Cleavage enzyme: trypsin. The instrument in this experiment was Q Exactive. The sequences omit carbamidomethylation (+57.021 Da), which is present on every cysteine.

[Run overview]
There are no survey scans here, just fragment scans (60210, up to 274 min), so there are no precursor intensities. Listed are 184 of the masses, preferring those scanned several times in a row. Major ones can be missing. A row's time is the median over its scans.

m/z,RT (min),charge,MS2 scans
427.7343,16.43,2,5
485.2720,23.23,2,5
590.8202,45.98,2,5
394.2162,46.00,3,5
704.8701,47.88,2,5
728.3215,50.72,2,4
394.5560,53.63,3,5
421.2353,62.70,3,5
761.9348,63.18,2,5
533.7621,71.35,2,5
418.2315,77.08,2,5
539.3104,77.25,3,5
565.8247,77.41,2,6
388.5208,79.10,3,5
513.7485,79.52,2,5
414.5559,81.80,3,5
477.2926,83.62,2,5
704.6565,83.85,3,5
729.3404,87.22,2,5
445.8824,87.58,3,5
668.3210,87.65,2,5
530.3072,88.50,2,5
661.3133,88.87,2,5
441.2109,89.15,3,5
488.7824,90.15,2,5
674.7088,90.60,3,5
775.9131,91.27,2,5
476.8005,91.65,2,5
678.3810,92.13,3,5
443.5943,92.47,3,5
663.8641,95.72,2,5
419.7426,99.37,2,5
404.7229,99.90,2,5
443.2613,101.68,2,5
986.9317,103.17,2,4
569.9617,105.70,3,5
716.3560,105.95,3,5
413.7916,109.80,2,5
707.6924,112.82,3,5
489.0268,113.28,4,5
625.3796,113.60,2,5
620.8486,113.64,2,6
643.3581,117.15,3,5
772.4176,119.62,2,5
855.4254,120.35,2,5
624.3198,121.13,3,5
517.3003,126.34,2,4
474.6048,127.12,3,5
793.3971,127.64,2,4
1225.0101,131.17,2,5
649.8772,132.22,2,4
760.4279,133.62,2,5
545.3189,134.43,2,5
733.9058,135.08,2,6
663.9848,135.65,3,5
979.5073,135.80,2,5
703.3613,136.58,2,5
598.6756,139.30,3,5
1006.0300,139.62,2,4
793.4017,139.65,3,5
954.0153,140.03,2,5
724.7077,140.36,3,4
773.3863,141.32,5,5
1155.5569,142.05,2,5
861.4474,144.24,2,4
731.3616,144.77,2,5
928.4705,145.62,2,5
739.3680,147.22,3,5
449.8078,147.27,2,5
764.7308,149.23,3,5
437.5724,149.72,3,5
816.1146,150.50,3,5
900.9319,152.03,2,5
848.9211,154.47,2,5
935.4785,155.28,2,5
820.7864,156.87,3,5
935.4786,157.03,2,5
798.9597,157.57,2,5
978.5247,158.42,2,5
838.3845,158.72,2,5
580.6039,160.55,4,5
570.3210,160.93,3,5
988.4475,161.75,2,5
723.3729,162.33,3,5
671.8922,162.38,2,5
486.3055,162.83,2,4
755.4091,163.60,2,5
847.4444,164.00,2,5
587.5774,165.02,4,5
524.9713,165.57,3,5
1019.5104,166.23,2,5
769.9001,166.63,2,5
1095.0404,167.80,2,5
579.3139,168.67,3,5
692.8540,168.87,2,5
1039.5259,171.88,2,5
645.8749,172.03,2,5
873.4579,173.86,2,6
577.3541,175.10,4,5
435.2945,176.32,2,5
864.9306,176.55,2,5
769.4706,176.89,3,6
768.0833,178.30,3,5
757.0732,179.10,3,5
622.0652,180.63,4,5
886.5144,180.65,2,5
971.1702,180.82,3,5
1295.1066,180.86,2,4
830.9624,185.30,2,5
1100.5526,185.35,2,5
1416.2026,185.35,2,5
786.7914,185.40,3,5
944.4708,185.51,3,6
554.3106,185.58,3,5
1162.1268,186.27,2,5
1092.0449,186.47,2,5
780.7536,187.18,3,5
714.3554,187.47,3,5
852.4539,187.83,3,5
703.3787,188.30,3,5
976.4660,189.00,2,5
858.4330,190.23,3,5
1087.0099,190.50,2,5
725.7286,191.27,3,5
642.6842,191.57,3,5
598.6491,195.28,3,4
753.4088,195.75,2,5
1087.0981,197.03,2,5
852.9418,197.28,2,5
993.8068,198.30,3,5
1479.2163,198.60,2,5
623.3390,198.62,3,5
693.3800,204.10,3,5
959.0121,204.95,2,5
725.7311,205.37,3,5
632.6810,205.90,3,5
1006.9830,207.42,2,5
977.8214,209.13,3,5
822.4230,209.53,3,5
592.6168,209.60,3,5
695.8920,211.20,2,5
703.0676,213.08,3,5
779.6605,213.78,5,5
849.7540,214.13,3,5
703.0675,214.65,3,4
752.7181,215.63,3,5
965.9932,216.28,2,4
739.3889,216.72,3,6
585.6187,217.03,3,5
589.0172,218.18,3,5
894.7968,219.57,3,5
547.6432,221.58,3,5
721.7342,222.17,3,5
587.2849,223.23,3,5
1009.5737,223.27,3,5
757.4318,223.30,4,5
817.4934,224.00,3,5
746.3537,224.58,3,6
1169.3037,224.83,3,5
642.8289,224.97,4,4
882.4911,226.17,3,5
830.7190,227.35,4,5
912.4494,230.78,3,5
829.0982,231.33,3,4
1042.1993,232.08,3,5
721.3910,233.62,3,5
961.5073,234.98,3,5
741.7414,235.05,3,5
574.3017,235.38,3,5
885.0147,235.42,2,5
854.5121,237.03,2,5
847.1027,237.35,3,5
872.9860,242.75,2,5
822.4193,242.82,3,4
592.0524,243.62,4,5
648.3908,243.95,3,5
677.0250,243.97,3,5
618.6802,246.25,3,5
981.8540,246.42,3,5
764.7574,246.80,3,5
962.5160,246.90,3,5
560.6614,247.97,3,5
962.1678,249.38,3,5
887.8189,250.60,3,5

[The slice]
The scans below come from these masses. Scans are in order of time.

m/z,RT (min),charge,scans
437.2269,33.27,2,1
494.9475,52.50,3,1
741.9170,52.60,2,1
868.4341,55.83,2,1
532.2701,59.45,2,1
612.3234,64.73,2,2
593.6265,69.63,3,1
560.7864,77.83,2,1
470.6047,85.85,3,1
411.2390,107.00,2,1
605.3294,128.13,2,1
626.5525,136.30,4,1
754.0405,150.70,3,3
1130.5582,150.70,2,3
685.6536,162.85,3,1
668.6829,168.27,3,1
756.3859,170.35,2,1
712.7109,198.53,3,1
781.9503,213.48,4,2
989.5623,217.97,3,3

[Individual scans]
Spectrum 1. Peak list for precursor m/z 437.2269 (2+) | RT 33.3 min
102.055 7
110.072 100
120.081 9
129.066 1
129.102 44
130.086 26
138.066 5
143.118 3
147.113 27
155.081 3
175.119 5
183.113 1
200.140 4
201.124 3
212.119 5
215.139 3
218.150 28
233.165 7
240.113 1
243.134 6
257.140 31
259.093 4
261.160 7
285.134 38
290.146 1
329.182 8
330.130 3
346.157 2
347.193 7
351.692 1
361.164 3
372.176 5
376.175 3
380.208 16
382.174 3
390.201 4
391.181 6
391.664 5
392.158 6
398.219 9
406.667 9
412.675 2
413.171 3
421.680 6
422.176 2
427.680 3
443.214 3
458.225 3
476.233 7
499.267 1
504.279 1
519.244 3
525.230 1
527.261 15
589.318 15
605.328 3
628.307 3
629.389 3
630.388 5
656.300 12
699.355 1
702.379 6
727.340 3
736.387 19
Ions assigned: imm E = 102.055, imm H = 110.072, imm F = 120.081, y1-H2O = 129.102, y1-NH3 = 130.086, y1 = 147.113, y2-H2O = 200.140, y2-NH3 = 201.124, LE-CO internal = 215.139, y2 = 218.150, FL-CO internal = 233.165, LE internal = 243.134, a2 = 257.140, EE internal = 259.093, FL internal = 261.160, b2 = 285.134, y3-H2O = 329.182, EEA internal = 330.130, y3 = 347.193, LEE internal = 372.176, b3-H2O = 380.208, FLE internal = 390.201, b3 = 398.219, LEEA internal = 443.214, y4-H2O = 458.225, y4 = 476.233, a4 = 499.267, FLEE internal = 519.244, b4 = 527.261, y5 = 589.318, a5 = 628.307, b5 = 656.300, b6 = 727.340, y6 = 736.387
Candidate peptides:
  HFLEEAK: medium, 70%

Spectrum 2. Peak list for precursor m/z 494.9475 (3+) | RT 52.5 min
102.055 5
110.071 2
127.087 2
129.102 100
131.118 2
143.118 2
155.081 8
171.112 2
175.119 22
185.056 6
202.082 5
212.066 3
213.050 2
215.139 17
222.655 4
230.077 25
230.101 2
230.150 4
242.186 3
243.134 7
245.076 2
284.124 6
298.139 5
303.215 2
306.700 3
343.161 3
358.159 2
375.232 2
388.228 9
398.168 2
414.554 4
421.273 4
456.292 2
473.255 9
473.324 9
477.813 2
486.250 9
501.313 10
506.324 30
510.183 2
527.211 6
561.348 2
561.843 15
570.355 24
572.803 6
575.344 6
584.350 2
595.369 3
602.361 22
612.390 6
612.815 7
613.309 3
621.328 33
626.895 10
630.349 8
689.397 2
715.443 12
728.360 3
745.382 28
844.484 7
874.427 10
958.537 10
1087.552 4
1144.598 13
Ions assigned: imm E = 102.055, y1 = 175.119, b2 = 242.186, PGE internal = 284.124, y2 = 303.215, PGEN internal = 398.168, y11+++ = 414.554, y4-NH3 = 456.292, y4 = 473.324, PGENE internal = 527.211, y10++ = 572.803, y5-H2O = 584.350, y5 = 602.361, y11-NH3++ = 612.815, y11++ = 621.328, y6 = 715.443, y7 = 844.484, y8 = 958.537, y10 = 1144.598
Candidate peptides:
  LKPGENEIEGLKR: high, 99%

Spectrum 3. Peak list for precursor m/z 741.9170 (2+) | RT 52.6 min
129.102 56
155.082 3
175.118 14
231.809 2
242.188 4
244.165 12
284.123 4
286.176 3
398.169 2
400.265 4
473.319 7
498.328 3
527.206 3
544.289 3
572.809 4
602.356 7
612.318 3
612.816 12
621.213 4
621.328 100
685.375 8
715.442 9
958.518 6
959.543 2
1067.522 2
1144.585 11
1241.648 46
Same neutral mass as scan 2, in a different charge state and at about the same time. Recurring here: scan 2's y1, y4, y5, y6, y8, y10, y10++ and y11++.
Ions assigned: PG internal = 155.082, y1 = 175.118, b2 = 242.188, PGE internal = 284.123, PGEN internal = 398.169, y4 = 473.319, PGENE internal = 527.206, y9++ = 544.289, y10++ = 572.809, y5 = 602.356, y11-H2O++ = 612.318, y11-NH3++ = 612.816, y11++ = 621.328, y12++ = 685.375, y6 = 715.442, y8 = 958.518, b10 = 1067.522, y10 = 1144.585, y11 = 1241.648
Candidate peptides:
  LKPGENEIEGLKR: high, 99%

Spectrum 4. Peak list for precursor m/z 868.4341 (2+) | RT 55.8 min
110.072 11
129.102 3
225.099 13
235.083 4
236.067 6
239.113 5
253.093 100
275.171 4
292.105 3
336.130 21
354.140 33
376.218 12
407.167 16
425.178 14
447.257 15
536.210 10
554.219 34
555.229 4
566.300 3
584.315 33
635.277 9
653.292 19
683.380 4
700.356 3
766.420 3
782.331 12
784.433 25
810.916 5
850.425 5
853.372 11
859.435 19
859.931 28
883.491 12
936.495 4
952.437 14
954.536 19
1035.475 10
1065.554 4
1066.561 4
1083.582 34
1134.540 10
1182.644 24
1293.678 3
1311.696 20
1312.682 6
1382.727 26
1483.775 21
Ions assigned: imm H = 110.072, y1-H2O = 129.102, a2 = 225.099, b2-H2O = 235.083, HT internal = 239.113, b2 = 253.093, y2 = 275.171, b3-H2O = 336.130, b3 = 354.140, y3 = 376.218, b4-H2O = 407.167, b4 = 425.178, y4 = 447.257, b5-H2O = 536.210, b5 = 554.219, y5-H2O = 566.300, y5 = 584.315, b6-H2O = 635.277, b6 = 653.292, y6 = 683.380, y7-H2O = 766.420, b7 = 782.331, y7 = 784.433, y15++ = 810.916, b8 = 853.372, p-H2O++ = 859.435, p-NH3++ = 859.931, y8 = 883.491, b9 = 952.437, y9 = 954.536, b10-H2O = 1035.475, y10-H2O = 1065.554, y10-NH3 = 1066.561, y10 = 1083.582, b11-H2O = 1134.540, y11 = 1182.644, y12-H2O = 1293.678, y12 = 1311.696, y13 = 1382.727, y14 = 1483.775
Candidate peptides:
  DHTAEVEAVTVHATQK: high, 99%

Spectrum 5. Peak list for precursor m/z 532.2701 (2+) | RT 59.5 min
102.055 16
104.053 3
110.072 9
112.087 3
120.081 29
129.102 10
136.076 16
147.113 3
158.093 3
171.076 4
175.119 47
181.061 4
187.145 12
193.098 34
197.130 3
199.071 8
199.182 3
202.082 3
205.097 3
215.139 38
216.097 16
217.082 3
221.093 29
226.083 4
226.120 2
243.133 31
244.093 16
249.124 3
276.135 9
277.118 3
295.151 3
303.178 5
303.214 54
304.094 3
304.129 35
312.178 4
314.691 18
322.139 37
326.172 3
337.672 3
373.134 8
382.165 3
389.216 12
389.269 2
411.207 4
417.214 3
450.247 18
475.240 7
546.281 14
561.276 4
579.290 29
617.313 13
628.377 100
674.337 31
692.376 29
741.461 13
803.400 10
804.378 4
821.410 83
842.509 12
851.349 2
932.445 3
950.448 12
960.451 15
Ions assigned: imm E = 102.055, imm H = 110.072, imm R-NH3 = 112.087, imm F = 120.081, imm Y = 136.076, y1-NH3 = 158.093, y1 = 175.119, a2 = 215.139, b2 = 243.133, FGA internal = 276.135, y2-NH3 = 295.151, y2 = 312.178, y6++ = 337.672, y7++ = 411.207, y3 = 475.240, y4 = 546.281, y5 = 617.313, y6 = 674.337, y7-NH3 = 804.378, y7 = 821.410, y8-H2O = 932.445, y8 = 950.448
Candidate peptides:
  LEFGAAYHR: high, 99%
Probably mixed in: GYTIPLDKR, 2+, precursor 531.80. Ions: b2 = 221.093, y2 = 303.214, b3 = 322.139, y5 = 628.377, y6 = 741.461, y7 = 842.509

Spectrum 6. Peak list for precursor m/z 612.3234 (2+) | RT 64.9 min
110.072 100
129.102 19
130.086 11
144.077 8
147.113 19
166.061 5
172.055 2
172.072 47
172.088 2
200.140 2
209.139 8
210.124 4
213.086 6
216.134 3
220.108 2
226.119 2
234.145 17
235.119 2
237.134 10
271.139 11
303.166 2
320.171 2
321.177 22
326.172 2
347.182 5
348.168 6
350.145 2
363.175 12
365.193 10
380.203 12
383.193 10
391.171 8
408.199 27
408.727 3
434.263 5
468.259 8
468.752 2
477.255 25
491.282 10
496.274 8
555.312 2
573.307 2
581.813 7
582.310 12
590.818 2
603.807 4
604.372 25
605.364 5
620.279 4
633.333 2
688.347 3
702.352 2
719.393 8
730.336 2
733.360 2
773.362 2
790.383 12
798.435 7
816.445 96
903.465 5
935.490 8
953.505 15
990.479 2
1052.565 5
Ions assigned: imm H = 110.072, y1-H2O = 129.102, y1-NH3 = 130.086, a1 = 144.077, y1 = 147.113, b1 = 172.072, VH-CO internal = 209.139, PD internal = 213.086, y2-H2O = 216.134, y2 = 234.145, HP internal = 235.119, VH internal = 237.134, b2 = 271.139, y3-H2O = 303.166, y3 = 321.177, PDI internal = 326.172, HPD internal = 350.145, a3 = 380.203, PDIG internal = 383.193, b3-NH3 = 391.171, b3 = 408.199, y8++ = 408.727, y4 = 434.263, y9++ = 477.255, y5 = 491.282, PDIGI internal = 496.274, p-NH3++ = 603.807, y6 = 604.372, b5 = 620.279, y7 = 719.393, b6 = 733.360, b7-NH3 = 773.362, b7 = 790.383, y8-H2O = 798.435, y8 = 816.445, b8 = 903.465, y9-H2O = 935.490, y9 = 953.505, y10 = 1052.565
Candidate peptides:
  [Carbamyl]-QVHPDIGISSK: fairly high, 90%

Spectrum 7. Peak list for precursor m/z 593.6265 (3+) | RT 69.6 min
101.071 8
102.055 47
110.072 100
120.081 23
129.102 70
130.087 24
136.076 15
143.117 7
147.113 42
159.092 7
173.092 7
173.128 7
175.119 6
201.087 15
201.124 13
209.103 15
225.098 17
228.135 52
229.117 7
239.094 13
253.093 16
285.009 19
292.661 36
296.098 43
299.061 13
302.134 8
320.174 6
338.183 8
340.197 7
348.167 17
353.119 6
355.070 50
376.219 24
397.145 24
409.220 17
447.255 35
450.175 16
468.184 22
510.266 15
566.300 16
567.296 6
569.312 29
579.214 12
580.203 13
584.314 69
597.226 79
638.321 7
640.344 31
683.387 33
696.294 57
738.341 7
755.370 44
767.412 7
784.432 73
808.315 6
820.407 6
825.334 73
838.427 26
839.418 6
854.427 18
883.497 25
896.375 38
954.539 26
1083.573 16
Against scan 4, the neutral mass is about 43.00 Da heavier. Recurring here: that scan's y3, y4, y5, y6, y7, y8, y9 and y10. Moved by the same mass: scan 4's b2 to 296.098, b3 to 397.145, b4 to 468.184, b5 to 597.226, b6 to 696.294.
Ions assigned: imm Q = 101.071, imm E = 102.055, imm H = 110.072, y1-H2O = 129.102, y1-NH3 = 130.087, y1 = 147.113, TA internal = 173.092, VT-CO internal = 173.128, AE internal = 201.087, VT internal = 201.124, HA internal = 209.103, EV internal = 229.117, y5++ = 292.661, b2 = 296.098, TAE internal = 302.134, TVH internal = 338.183, y3 = 376.219, b3 = 397.145, TVHA internal = 409.220, y4 = 447.255, b4-H2O = 450.175, b4 = 468.184, y5-H2O = 566.300, b5-H2O = 579.214, y5 = 584.314, b5 = 597.226, y6 = 683.387, b6 = 696.294, y7-NH3 = 767.412, y7 = 784.432, b7 = 825.334, y8 = 883.497, b8 = 896.375, y9 = 954.539, y10 = 1083.573
Candidate peptides:
  [Carbamyl]-DHTAEVEAVTVHATQK: fairly high, 85%

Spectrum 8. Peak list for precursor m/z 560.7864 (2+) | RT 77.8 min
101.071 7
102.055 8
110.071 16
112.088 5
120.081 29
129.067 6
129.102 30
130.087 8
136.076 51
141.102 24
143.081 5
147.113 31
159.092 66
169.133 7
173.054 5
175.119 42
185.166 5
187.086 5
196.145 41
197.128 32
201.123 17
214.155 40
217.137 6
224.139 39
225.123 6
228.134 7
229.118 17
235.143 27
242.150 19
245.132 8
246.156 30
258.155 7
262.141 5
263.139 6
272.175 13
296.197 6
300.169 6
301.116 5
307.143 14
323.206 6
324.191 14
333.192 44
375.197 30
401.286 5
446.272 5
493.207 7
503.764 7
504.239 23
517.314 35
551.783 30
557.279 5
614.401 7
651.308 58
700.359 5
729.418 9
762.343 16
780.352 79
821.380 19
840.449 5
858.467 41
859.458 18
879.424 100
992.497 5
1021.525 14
Ions assigned: a1 = 101.071, imm E = 102.055, imm R-NH3 = 112.088, imm F = 120.081, y1 = 175.119, VE-CO internal = 201.123, a2 = 214.155, b2-H2O = 224.139, b2-NH3 = 225.123, VE internal = 229.118, b2 = 242.150, y2 = 246.156, b3-H2O = 323.206, b3-NH3 = 324.191, y3 = 375.197, y4 = 504.239, p-H2O++ = 551.783, y5 = 651.308, y6-H2O = 762.343, y6 = 780.352, y7 = 879.424, y8 = 992.497
Candidate peptides:
  QLVEFEEAR: high, 99%

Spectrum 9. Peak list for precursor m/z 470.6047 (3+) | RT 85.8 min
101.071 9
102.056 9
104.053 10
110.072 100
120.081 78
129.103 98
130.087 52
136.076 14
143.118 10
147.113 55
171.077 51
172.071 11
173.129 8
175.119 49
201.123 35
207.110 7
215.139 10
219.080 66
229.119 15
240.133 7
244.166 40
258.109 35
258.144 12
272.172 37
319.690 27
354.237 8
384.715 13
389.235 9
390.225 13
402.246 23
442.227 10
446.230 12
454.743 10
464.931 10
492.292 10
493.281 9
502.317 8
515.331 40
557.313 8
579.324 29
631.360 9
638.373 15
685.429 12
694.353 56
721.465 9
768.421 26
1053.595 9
Ions assigned: imm E = 102.056, imm H = 110.072, y1-H2O = 129.103, y1-NH3 = 130.087, y1 = 147.113, y2-H2O = 258.144, y6++ = 384.715, y3 = 389.235, b7++ = 390.225, b8-NH3++ = 446.230, b8++ = 454.743, p-NH3+++ = 464.931, y4 = 502.317, y5 = 631.360, y6 = 768.421, y9 = 1053.595
Candidate peptides:
  KDLTAIHEILEK: high, 99%

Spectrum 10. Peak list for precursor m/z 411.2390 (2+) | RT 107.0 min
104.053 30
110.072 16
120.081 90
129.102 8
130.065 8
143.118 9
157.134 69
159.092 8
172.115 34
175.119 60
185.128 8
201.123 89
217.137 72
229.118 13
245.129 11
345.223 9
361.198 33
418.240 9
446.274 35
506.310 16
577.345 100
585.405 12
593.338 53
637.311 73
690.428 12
Ions assigned: imm M = 104.053, imm F = 120.081, LA-CO internal = 157.134, y1 = 175.119, LA internal = 185.128, a2 = 217.137, b2 = 245.129, y3-NH3 = 418.240, y4 = 506.310, y5 = 577.345, y6 = 690.428
Candidate peptides:
  MLAAFLR: fairly high, 95%

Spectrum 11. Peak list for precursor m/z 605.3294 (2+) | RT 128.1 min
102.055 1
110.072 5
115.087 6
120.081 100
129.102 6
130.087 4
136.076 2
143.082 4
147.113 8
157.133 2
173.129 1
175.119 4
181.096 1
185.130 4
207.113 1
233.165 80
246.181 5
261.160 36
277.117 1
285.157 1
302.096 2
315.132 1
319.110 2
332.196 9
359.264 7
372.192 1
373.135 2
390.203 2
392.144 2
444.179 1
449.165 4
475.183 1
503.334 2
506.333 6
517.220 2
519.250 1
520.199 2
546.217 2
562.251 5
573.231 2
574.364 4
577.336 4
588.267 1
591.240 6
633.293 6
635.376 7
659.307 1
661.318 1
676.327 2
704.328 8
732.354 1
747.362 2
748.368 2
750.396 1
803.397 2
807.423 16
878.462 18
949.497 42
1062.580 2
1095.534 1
Ions assigned: no assignments
Candidate peptides: no reliable match

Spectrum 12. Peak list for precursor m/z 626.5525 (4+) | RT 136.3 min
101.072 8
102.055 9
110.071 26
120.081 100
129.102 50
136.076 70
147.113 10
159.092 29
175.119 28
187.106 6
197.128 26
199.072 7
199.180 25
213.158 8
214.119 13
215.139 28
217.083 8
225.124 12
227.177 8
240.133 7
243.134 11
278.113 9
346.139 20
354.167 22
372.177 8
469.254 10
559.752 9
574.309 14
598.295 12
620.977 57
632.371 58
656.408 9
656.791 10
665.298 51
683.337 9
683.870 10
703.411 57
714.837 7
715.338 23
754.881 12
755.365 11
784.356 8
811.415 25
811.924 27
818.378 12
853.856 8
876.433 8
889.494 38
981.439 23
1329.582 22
Ions assigned: a1 = 102.055, imm H = 110.071, imm Y = 136.076, y1 = 175.119, a2 = 215.139, b2-H2O = 225.124, b2 = 243.134, b3-H2O = 354.167, b3 = 372.177, y8++ = 559.752, y4 = 574.309, y10-NH3++ = 656.791, y10++ = 665.298, y11++ = 714.837, y6 = 818.378, y7 = 981.439, y10 = 1329.582
Candidate peptides:
  ELELVVNYDVPNHYEDYVHR: fairly high, 90%

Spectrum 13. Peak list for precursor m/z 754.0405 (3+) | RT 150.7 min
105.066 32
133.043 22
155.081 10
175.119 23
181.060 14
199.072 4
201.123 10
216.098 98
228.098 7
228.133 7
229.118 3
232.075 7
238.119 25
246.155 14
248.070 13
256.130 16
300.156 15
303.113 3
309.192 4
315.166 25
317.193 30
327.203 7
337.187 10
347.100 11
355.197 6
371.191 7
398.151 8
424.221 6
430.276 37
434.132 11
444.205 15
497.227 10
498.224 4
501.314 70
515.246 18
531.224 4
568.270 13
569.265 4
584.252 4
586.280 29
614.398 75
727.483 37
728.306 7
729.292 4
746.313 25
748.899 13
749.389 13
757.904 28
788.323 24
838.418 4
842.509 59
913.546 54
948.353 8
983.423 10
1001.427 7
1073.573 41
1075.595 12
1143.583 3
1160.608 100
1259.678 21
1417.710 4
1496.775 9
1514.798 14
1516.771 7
Ions assigned: no assignments
Candidate peptides: unidentified

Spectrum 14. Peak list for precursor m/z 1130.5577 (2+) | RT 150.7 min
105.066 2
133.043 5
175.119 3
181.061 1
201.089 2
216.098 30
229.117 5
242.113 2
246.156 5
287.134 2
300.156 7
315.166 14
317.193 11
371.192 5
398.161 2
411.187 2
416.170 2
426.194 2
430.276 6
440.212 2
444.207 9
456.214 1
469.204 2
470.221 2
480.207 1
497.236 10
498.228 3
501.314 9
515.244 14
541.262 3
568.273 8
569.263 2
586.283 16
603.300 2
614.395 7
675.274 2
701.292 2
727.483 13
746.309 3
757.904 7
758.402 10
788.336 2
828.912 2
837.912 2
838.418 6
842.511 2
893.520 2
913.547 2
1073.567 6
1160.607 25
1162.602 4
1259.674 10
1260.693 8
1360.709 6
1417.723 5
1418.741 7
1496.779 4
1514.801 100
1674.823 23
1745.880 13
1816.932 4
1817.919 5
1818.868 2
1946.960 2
Ions assigned: no assignments
Candidate peptides: unidentified

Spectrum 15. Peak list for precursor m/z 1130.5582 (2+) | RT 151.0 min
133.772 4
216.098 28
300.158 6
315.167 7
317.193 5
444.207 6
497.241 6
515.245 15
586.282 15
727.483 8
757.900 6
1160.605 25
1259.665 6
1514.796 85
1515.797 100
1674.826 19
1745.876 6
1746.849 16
Ions assigned: b2 = 216.098, b3 = 315.167, y3 = 317.193, b4 = 444.207, b5-H2O = 497.241, b5 = 515.245, b6 = 586.282, y15++ = 757.900, y11 = 1160.605, y12 = 1259.665, y15 = 1514.796, y15 isotope = 1515.797, y16 = 1674.826, y17 = 1745.876
Candidate peptides:
  SQVEAACPGTVSCAD[Methyl]ILAVAAR: very low, 30%

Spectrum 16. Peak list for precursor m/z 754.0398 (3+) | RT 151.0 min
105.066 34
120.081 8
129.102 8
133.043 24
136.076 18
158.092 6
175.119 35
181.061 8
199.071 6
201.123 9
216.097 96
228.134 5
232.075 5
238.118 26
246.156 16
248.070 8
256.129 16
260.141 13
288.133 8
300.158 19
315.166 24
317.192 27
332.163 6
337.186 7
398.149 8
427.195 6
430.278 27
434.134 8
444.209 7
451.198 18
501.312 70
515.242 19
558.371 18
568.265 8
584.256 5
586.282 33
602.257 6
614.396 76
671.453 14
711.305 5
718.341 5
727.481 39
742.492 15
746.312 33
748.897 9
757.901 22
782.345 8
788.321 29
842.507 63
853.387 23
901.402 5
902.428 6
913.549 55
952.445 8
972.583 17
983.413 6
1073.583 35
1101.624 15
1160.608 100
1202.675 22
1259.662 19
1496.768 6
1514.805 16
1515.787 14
Ions assigned: no assignments
Candidate peptides: no confident match

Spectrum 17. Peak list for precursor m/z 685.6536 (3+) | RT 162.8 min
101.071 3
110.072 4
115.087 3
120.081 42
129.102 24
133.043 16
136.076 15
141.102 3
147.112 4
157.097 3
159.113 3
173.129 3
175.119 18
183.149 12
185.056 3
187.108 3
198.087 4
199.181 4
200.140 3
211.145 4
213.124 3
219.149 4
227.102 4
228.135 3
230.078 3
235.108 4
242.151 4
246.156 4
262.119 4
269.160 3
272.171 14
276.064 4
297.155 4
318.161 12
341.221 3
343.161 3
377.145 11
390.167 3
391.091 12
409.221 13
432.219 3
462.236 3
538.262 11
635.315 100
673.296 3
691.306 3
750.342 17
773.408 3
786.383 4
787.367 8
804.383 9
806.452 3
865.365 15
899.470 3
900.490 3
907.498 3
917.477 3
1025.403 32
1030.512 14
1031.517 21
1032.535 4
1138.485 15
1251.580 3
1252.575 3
Ions assigned: a2 = 101.071, imm F = 120.081, imm C(cam) = 133.043, imm Y = 136.076, SV-CO internal = 159.113, y1 = 175.119, SV internal = 187.108, b3-H2O = 198.087, NI-CO internal = 200.140, PE internal = 227.102, NI internal = 228.135, DN internal = 230.078, YA internal = 235.108, y2 = 246.156, CD internal = 276.064, b4-H2O = 297.155, y5++ = 318.161, NIL internal = 341.221, DNI internal = 343.161, FDN internal = 377.145, PEY internal = 390.167, CDD internal = 391.091, y3 = 409.221, b5 = 462.236, y4 = 538.262, y5 = 635.315, b7-H2O = 673.296, b7 = 691.306, y6 = 750.342, b8-H2O = 786.383, b8-NH3 = 787.367, b8 = 804.383, y7 = 865.365, b9-H2O = 899.470, b9 = 917.477, y8 = 1025.403, y9 = 1138.485, y10 = 1251.580, y10 isotope = 1252.575
Candidate peptides:
  AGSVFDNILICDDPEYAR: high, 99%

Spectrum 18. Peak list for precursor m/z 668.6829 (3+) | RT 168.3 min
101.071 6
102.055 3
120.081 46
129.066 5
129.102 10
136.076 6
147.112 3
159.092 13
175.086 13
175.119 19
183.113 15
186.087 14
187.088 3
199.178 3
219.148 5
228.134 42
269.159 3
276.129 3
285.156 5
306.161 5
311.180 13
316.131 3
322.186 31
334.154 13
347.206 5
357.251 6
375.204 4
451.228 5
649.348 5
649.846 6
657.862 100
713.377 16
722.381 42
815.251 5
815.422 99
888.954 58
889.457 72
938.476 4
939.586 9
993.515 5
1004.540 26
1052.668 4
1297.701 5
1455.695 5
Ions assigned: no assignments
Candidate peptides: not identified

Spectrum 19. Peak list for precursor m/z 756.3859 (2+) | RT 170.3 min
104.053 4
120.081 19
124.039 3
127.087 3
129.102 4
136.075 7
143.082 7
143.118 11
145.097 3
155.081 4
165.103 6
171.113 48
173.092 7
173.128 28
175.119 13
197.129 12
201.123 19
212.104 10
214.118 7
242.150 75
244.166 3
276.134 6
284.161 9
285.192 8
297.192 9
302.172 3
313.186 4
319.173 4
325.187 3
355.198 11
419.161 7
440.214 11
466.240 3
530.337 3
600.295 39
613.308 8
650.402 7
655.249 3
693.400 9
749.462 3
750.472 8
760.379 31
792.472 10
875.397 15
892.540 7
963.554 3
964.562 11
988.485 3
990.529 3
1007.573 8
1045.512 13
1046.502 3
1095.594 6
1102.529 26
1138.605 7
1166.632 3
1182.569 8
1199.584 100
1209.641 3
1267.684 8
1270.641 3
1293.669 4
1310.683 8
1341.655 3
Ions assigned: imm F = 120.081, PG-CO internal = 127.087, AA internal = 143.082, a2 = 143.118, PG internal = 155.081, b2 = 171.113, y1 = 175.119, PGG internal = 212.104, AAA internal = 214.118, b3 = 242.150, a4 = 285.192, b4 = 313.186, y3 = 319.173, PGGL internal = 325.187, PGGLD internal = 440.214, y4 = 466.240, y11++ = 600.295, y5 = 613.308, y6 = 760.379, y7 = 875.397, y8 = 988.485, y9 = 1045.512, y10 = 1102.529, y11 = 1199.584, y13 = 1341.655
Candidate peptides:
  VAAAPGGLDFFFGSR: high, 99%

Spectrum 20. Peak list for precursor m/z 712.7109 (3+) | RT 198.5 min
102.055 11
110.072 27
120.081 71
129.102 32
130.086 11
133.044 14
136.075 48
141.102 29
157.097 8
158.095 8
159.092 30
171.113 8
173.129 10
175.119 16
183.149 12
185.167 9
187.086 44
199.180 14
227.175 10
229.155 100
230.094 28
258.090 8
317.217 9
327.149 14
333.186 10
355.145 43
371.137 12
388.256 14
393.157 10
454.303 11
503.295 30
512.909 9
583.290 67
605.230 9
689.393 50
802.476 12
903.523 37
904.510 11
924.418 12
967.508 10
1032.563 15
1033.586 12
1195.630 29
Ions assigned: no assignments
Candidate peptides: none found

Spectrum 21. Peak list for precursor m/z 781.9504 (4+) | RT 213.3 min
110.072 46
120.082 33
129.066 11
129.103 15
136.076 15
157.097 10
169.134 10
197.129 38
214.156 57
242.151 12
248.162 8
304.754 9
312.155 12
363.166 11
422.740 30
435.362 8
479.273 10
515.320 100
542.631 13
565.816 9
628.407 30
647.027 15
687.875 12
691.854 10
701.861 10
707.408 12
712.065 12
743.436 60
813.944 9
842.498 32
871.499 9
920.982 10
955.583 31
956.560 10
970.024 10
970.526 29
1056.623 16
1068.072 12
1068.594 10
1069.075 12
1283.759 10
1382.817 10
Ions assigned: imm H = 110.072, imm F = 120.082, y1-H2O = 129.103, VP-CO internal = 169.134, VP internal = 197.129, a2 = 214.156, b2 = 242.151, y2 = 248.162, b3-NH3 = 312.155, b8-H2O++ = 422.740, b9-H2O++ = 479.273, y5 = 515.320, y6 = 628.407, b7-H2O = 707.408, y7 = 743.436, b15-NH3++ = 813.944, y8 = 842.498, y9 = 955.583, b18-NH3++ = 970.024, y10 = 1056.623, y12 = 1283.759, y13 = 1382.817
Candidate peptides:
  QISSVPIHLSIFSPHVVNLTLVDLPGLTK: fairly high, 90%

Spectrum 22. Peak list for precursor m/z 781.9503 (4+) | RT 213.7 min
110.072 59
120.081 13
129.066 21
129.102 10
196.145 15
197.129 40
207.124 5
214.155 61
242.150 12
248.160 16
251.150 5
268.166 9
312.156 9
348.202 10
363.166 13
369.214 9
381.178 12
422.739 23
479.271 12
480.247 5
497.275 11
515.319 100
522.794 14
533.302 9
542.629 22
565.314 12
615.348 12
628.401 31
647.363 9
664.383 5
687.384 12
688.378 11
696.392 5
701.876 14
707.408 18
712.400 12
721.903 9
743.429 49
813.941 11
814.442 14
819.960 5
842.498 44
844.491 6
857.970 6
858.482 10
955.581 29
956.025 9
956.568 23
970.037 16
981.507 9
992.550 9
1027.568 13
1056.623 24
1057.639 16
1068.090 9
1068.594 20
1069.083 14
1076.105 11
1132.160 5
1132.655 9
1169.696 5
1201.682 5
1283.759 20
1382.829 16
The same precursor as scan 21 and at about the same time. Shared peaks include that scan's y5, y6, y7, y8, y9, y10, y12 and y13.
Ions assigned: imm H = 110.072, imm F = 120.081, y1-H2O = 129.102, VP internal = 197.129, a2 = 214.155, b2 = 242.150, y2 = 248.160, IH internal = 251.150, LPG internal = 268.166, b3-NH3 = 312.156, PIH internal = 348.202, PGLT internal = 369.214, b8-H2O++ = 422.739, b5-H2O = 497.275, y5 = 515.319, b10-H2O++ = 522.794, y6 = 628.401, b13-H2O++ = 696.392, b7-H2O = 707.408, y7 = 743.429, b15-NH3++ = 813.941, b15-NH3++ isotope = 814.442, y8 = 842.498, y9 = 955.581, y10 = 1056.623, y21++ = 1132.160, y21++ isotope = 1132.655, y12 = 1283.759, y13 = 1382.829
Candidate peptides:
  QISSVPIHLSIFSPHVVNLTLVDLPGLTK: fairly high, 90%

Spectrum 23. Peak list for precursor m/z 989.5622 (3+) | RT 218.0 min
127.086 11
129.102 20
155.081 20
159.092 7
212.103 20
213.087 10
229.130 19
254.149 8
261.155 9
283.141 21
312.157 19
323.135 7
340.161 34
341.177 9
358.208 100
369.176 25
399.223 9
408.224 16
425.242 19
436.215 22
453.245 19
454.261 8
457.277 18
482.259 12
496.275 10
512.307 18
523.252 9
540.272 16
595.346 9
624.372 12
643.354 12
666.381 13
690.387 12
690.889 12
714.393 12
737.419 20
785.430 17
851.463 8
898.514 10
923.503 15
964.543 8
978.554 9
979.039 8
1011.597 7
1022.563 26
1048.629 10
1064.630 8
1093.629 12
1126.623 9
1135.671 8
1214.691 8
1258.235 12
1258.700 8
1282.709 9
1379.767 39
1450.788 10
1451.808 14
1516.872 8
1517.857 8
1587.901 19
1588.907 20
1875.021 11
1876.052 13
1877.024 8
Ions assigned: no assignments
Candidate peptides: unassigned

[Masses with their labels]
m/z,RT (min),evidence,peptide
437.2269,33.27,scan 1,HFLEEAK (uncertain)
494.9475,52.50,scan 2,LKPGENEIEGLKR
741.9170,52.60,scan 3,LKPGENEIEGLKR
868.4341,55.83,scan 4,DHTAEVEAVTVHATQK
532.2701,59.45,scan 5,LEFGAAYHR
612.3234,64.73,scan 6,[Carbamyl]-QVHPDIGISSK
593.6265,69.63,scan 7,[Carbamyl]-DHTAEVEAVTVHATQK
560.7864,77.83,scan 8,QLVEFEEAR
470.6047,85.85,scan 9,KDLTAIHEILEK
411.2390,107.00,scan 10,MLAAFLR
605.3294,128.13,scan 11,unknown
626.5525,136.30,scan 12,ELELVVNYDVPNHYEDYVHR
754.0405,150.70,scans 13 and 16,unknown
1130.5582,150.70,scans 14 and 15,SQVEAACPGTVSCAD[Methyl]ILAVAAR (only a guess)
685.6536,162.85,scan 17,AGSVFDNILICDDPEYAR
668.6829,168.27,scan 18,unknown
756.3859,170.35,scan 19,VAAAPGGLDFFFGSR
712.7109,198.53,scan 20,unknown
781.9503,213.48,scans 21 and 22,QISSVPIHLSIFSPHVVNLTLVDLPGLTK
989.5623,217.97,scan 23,unknown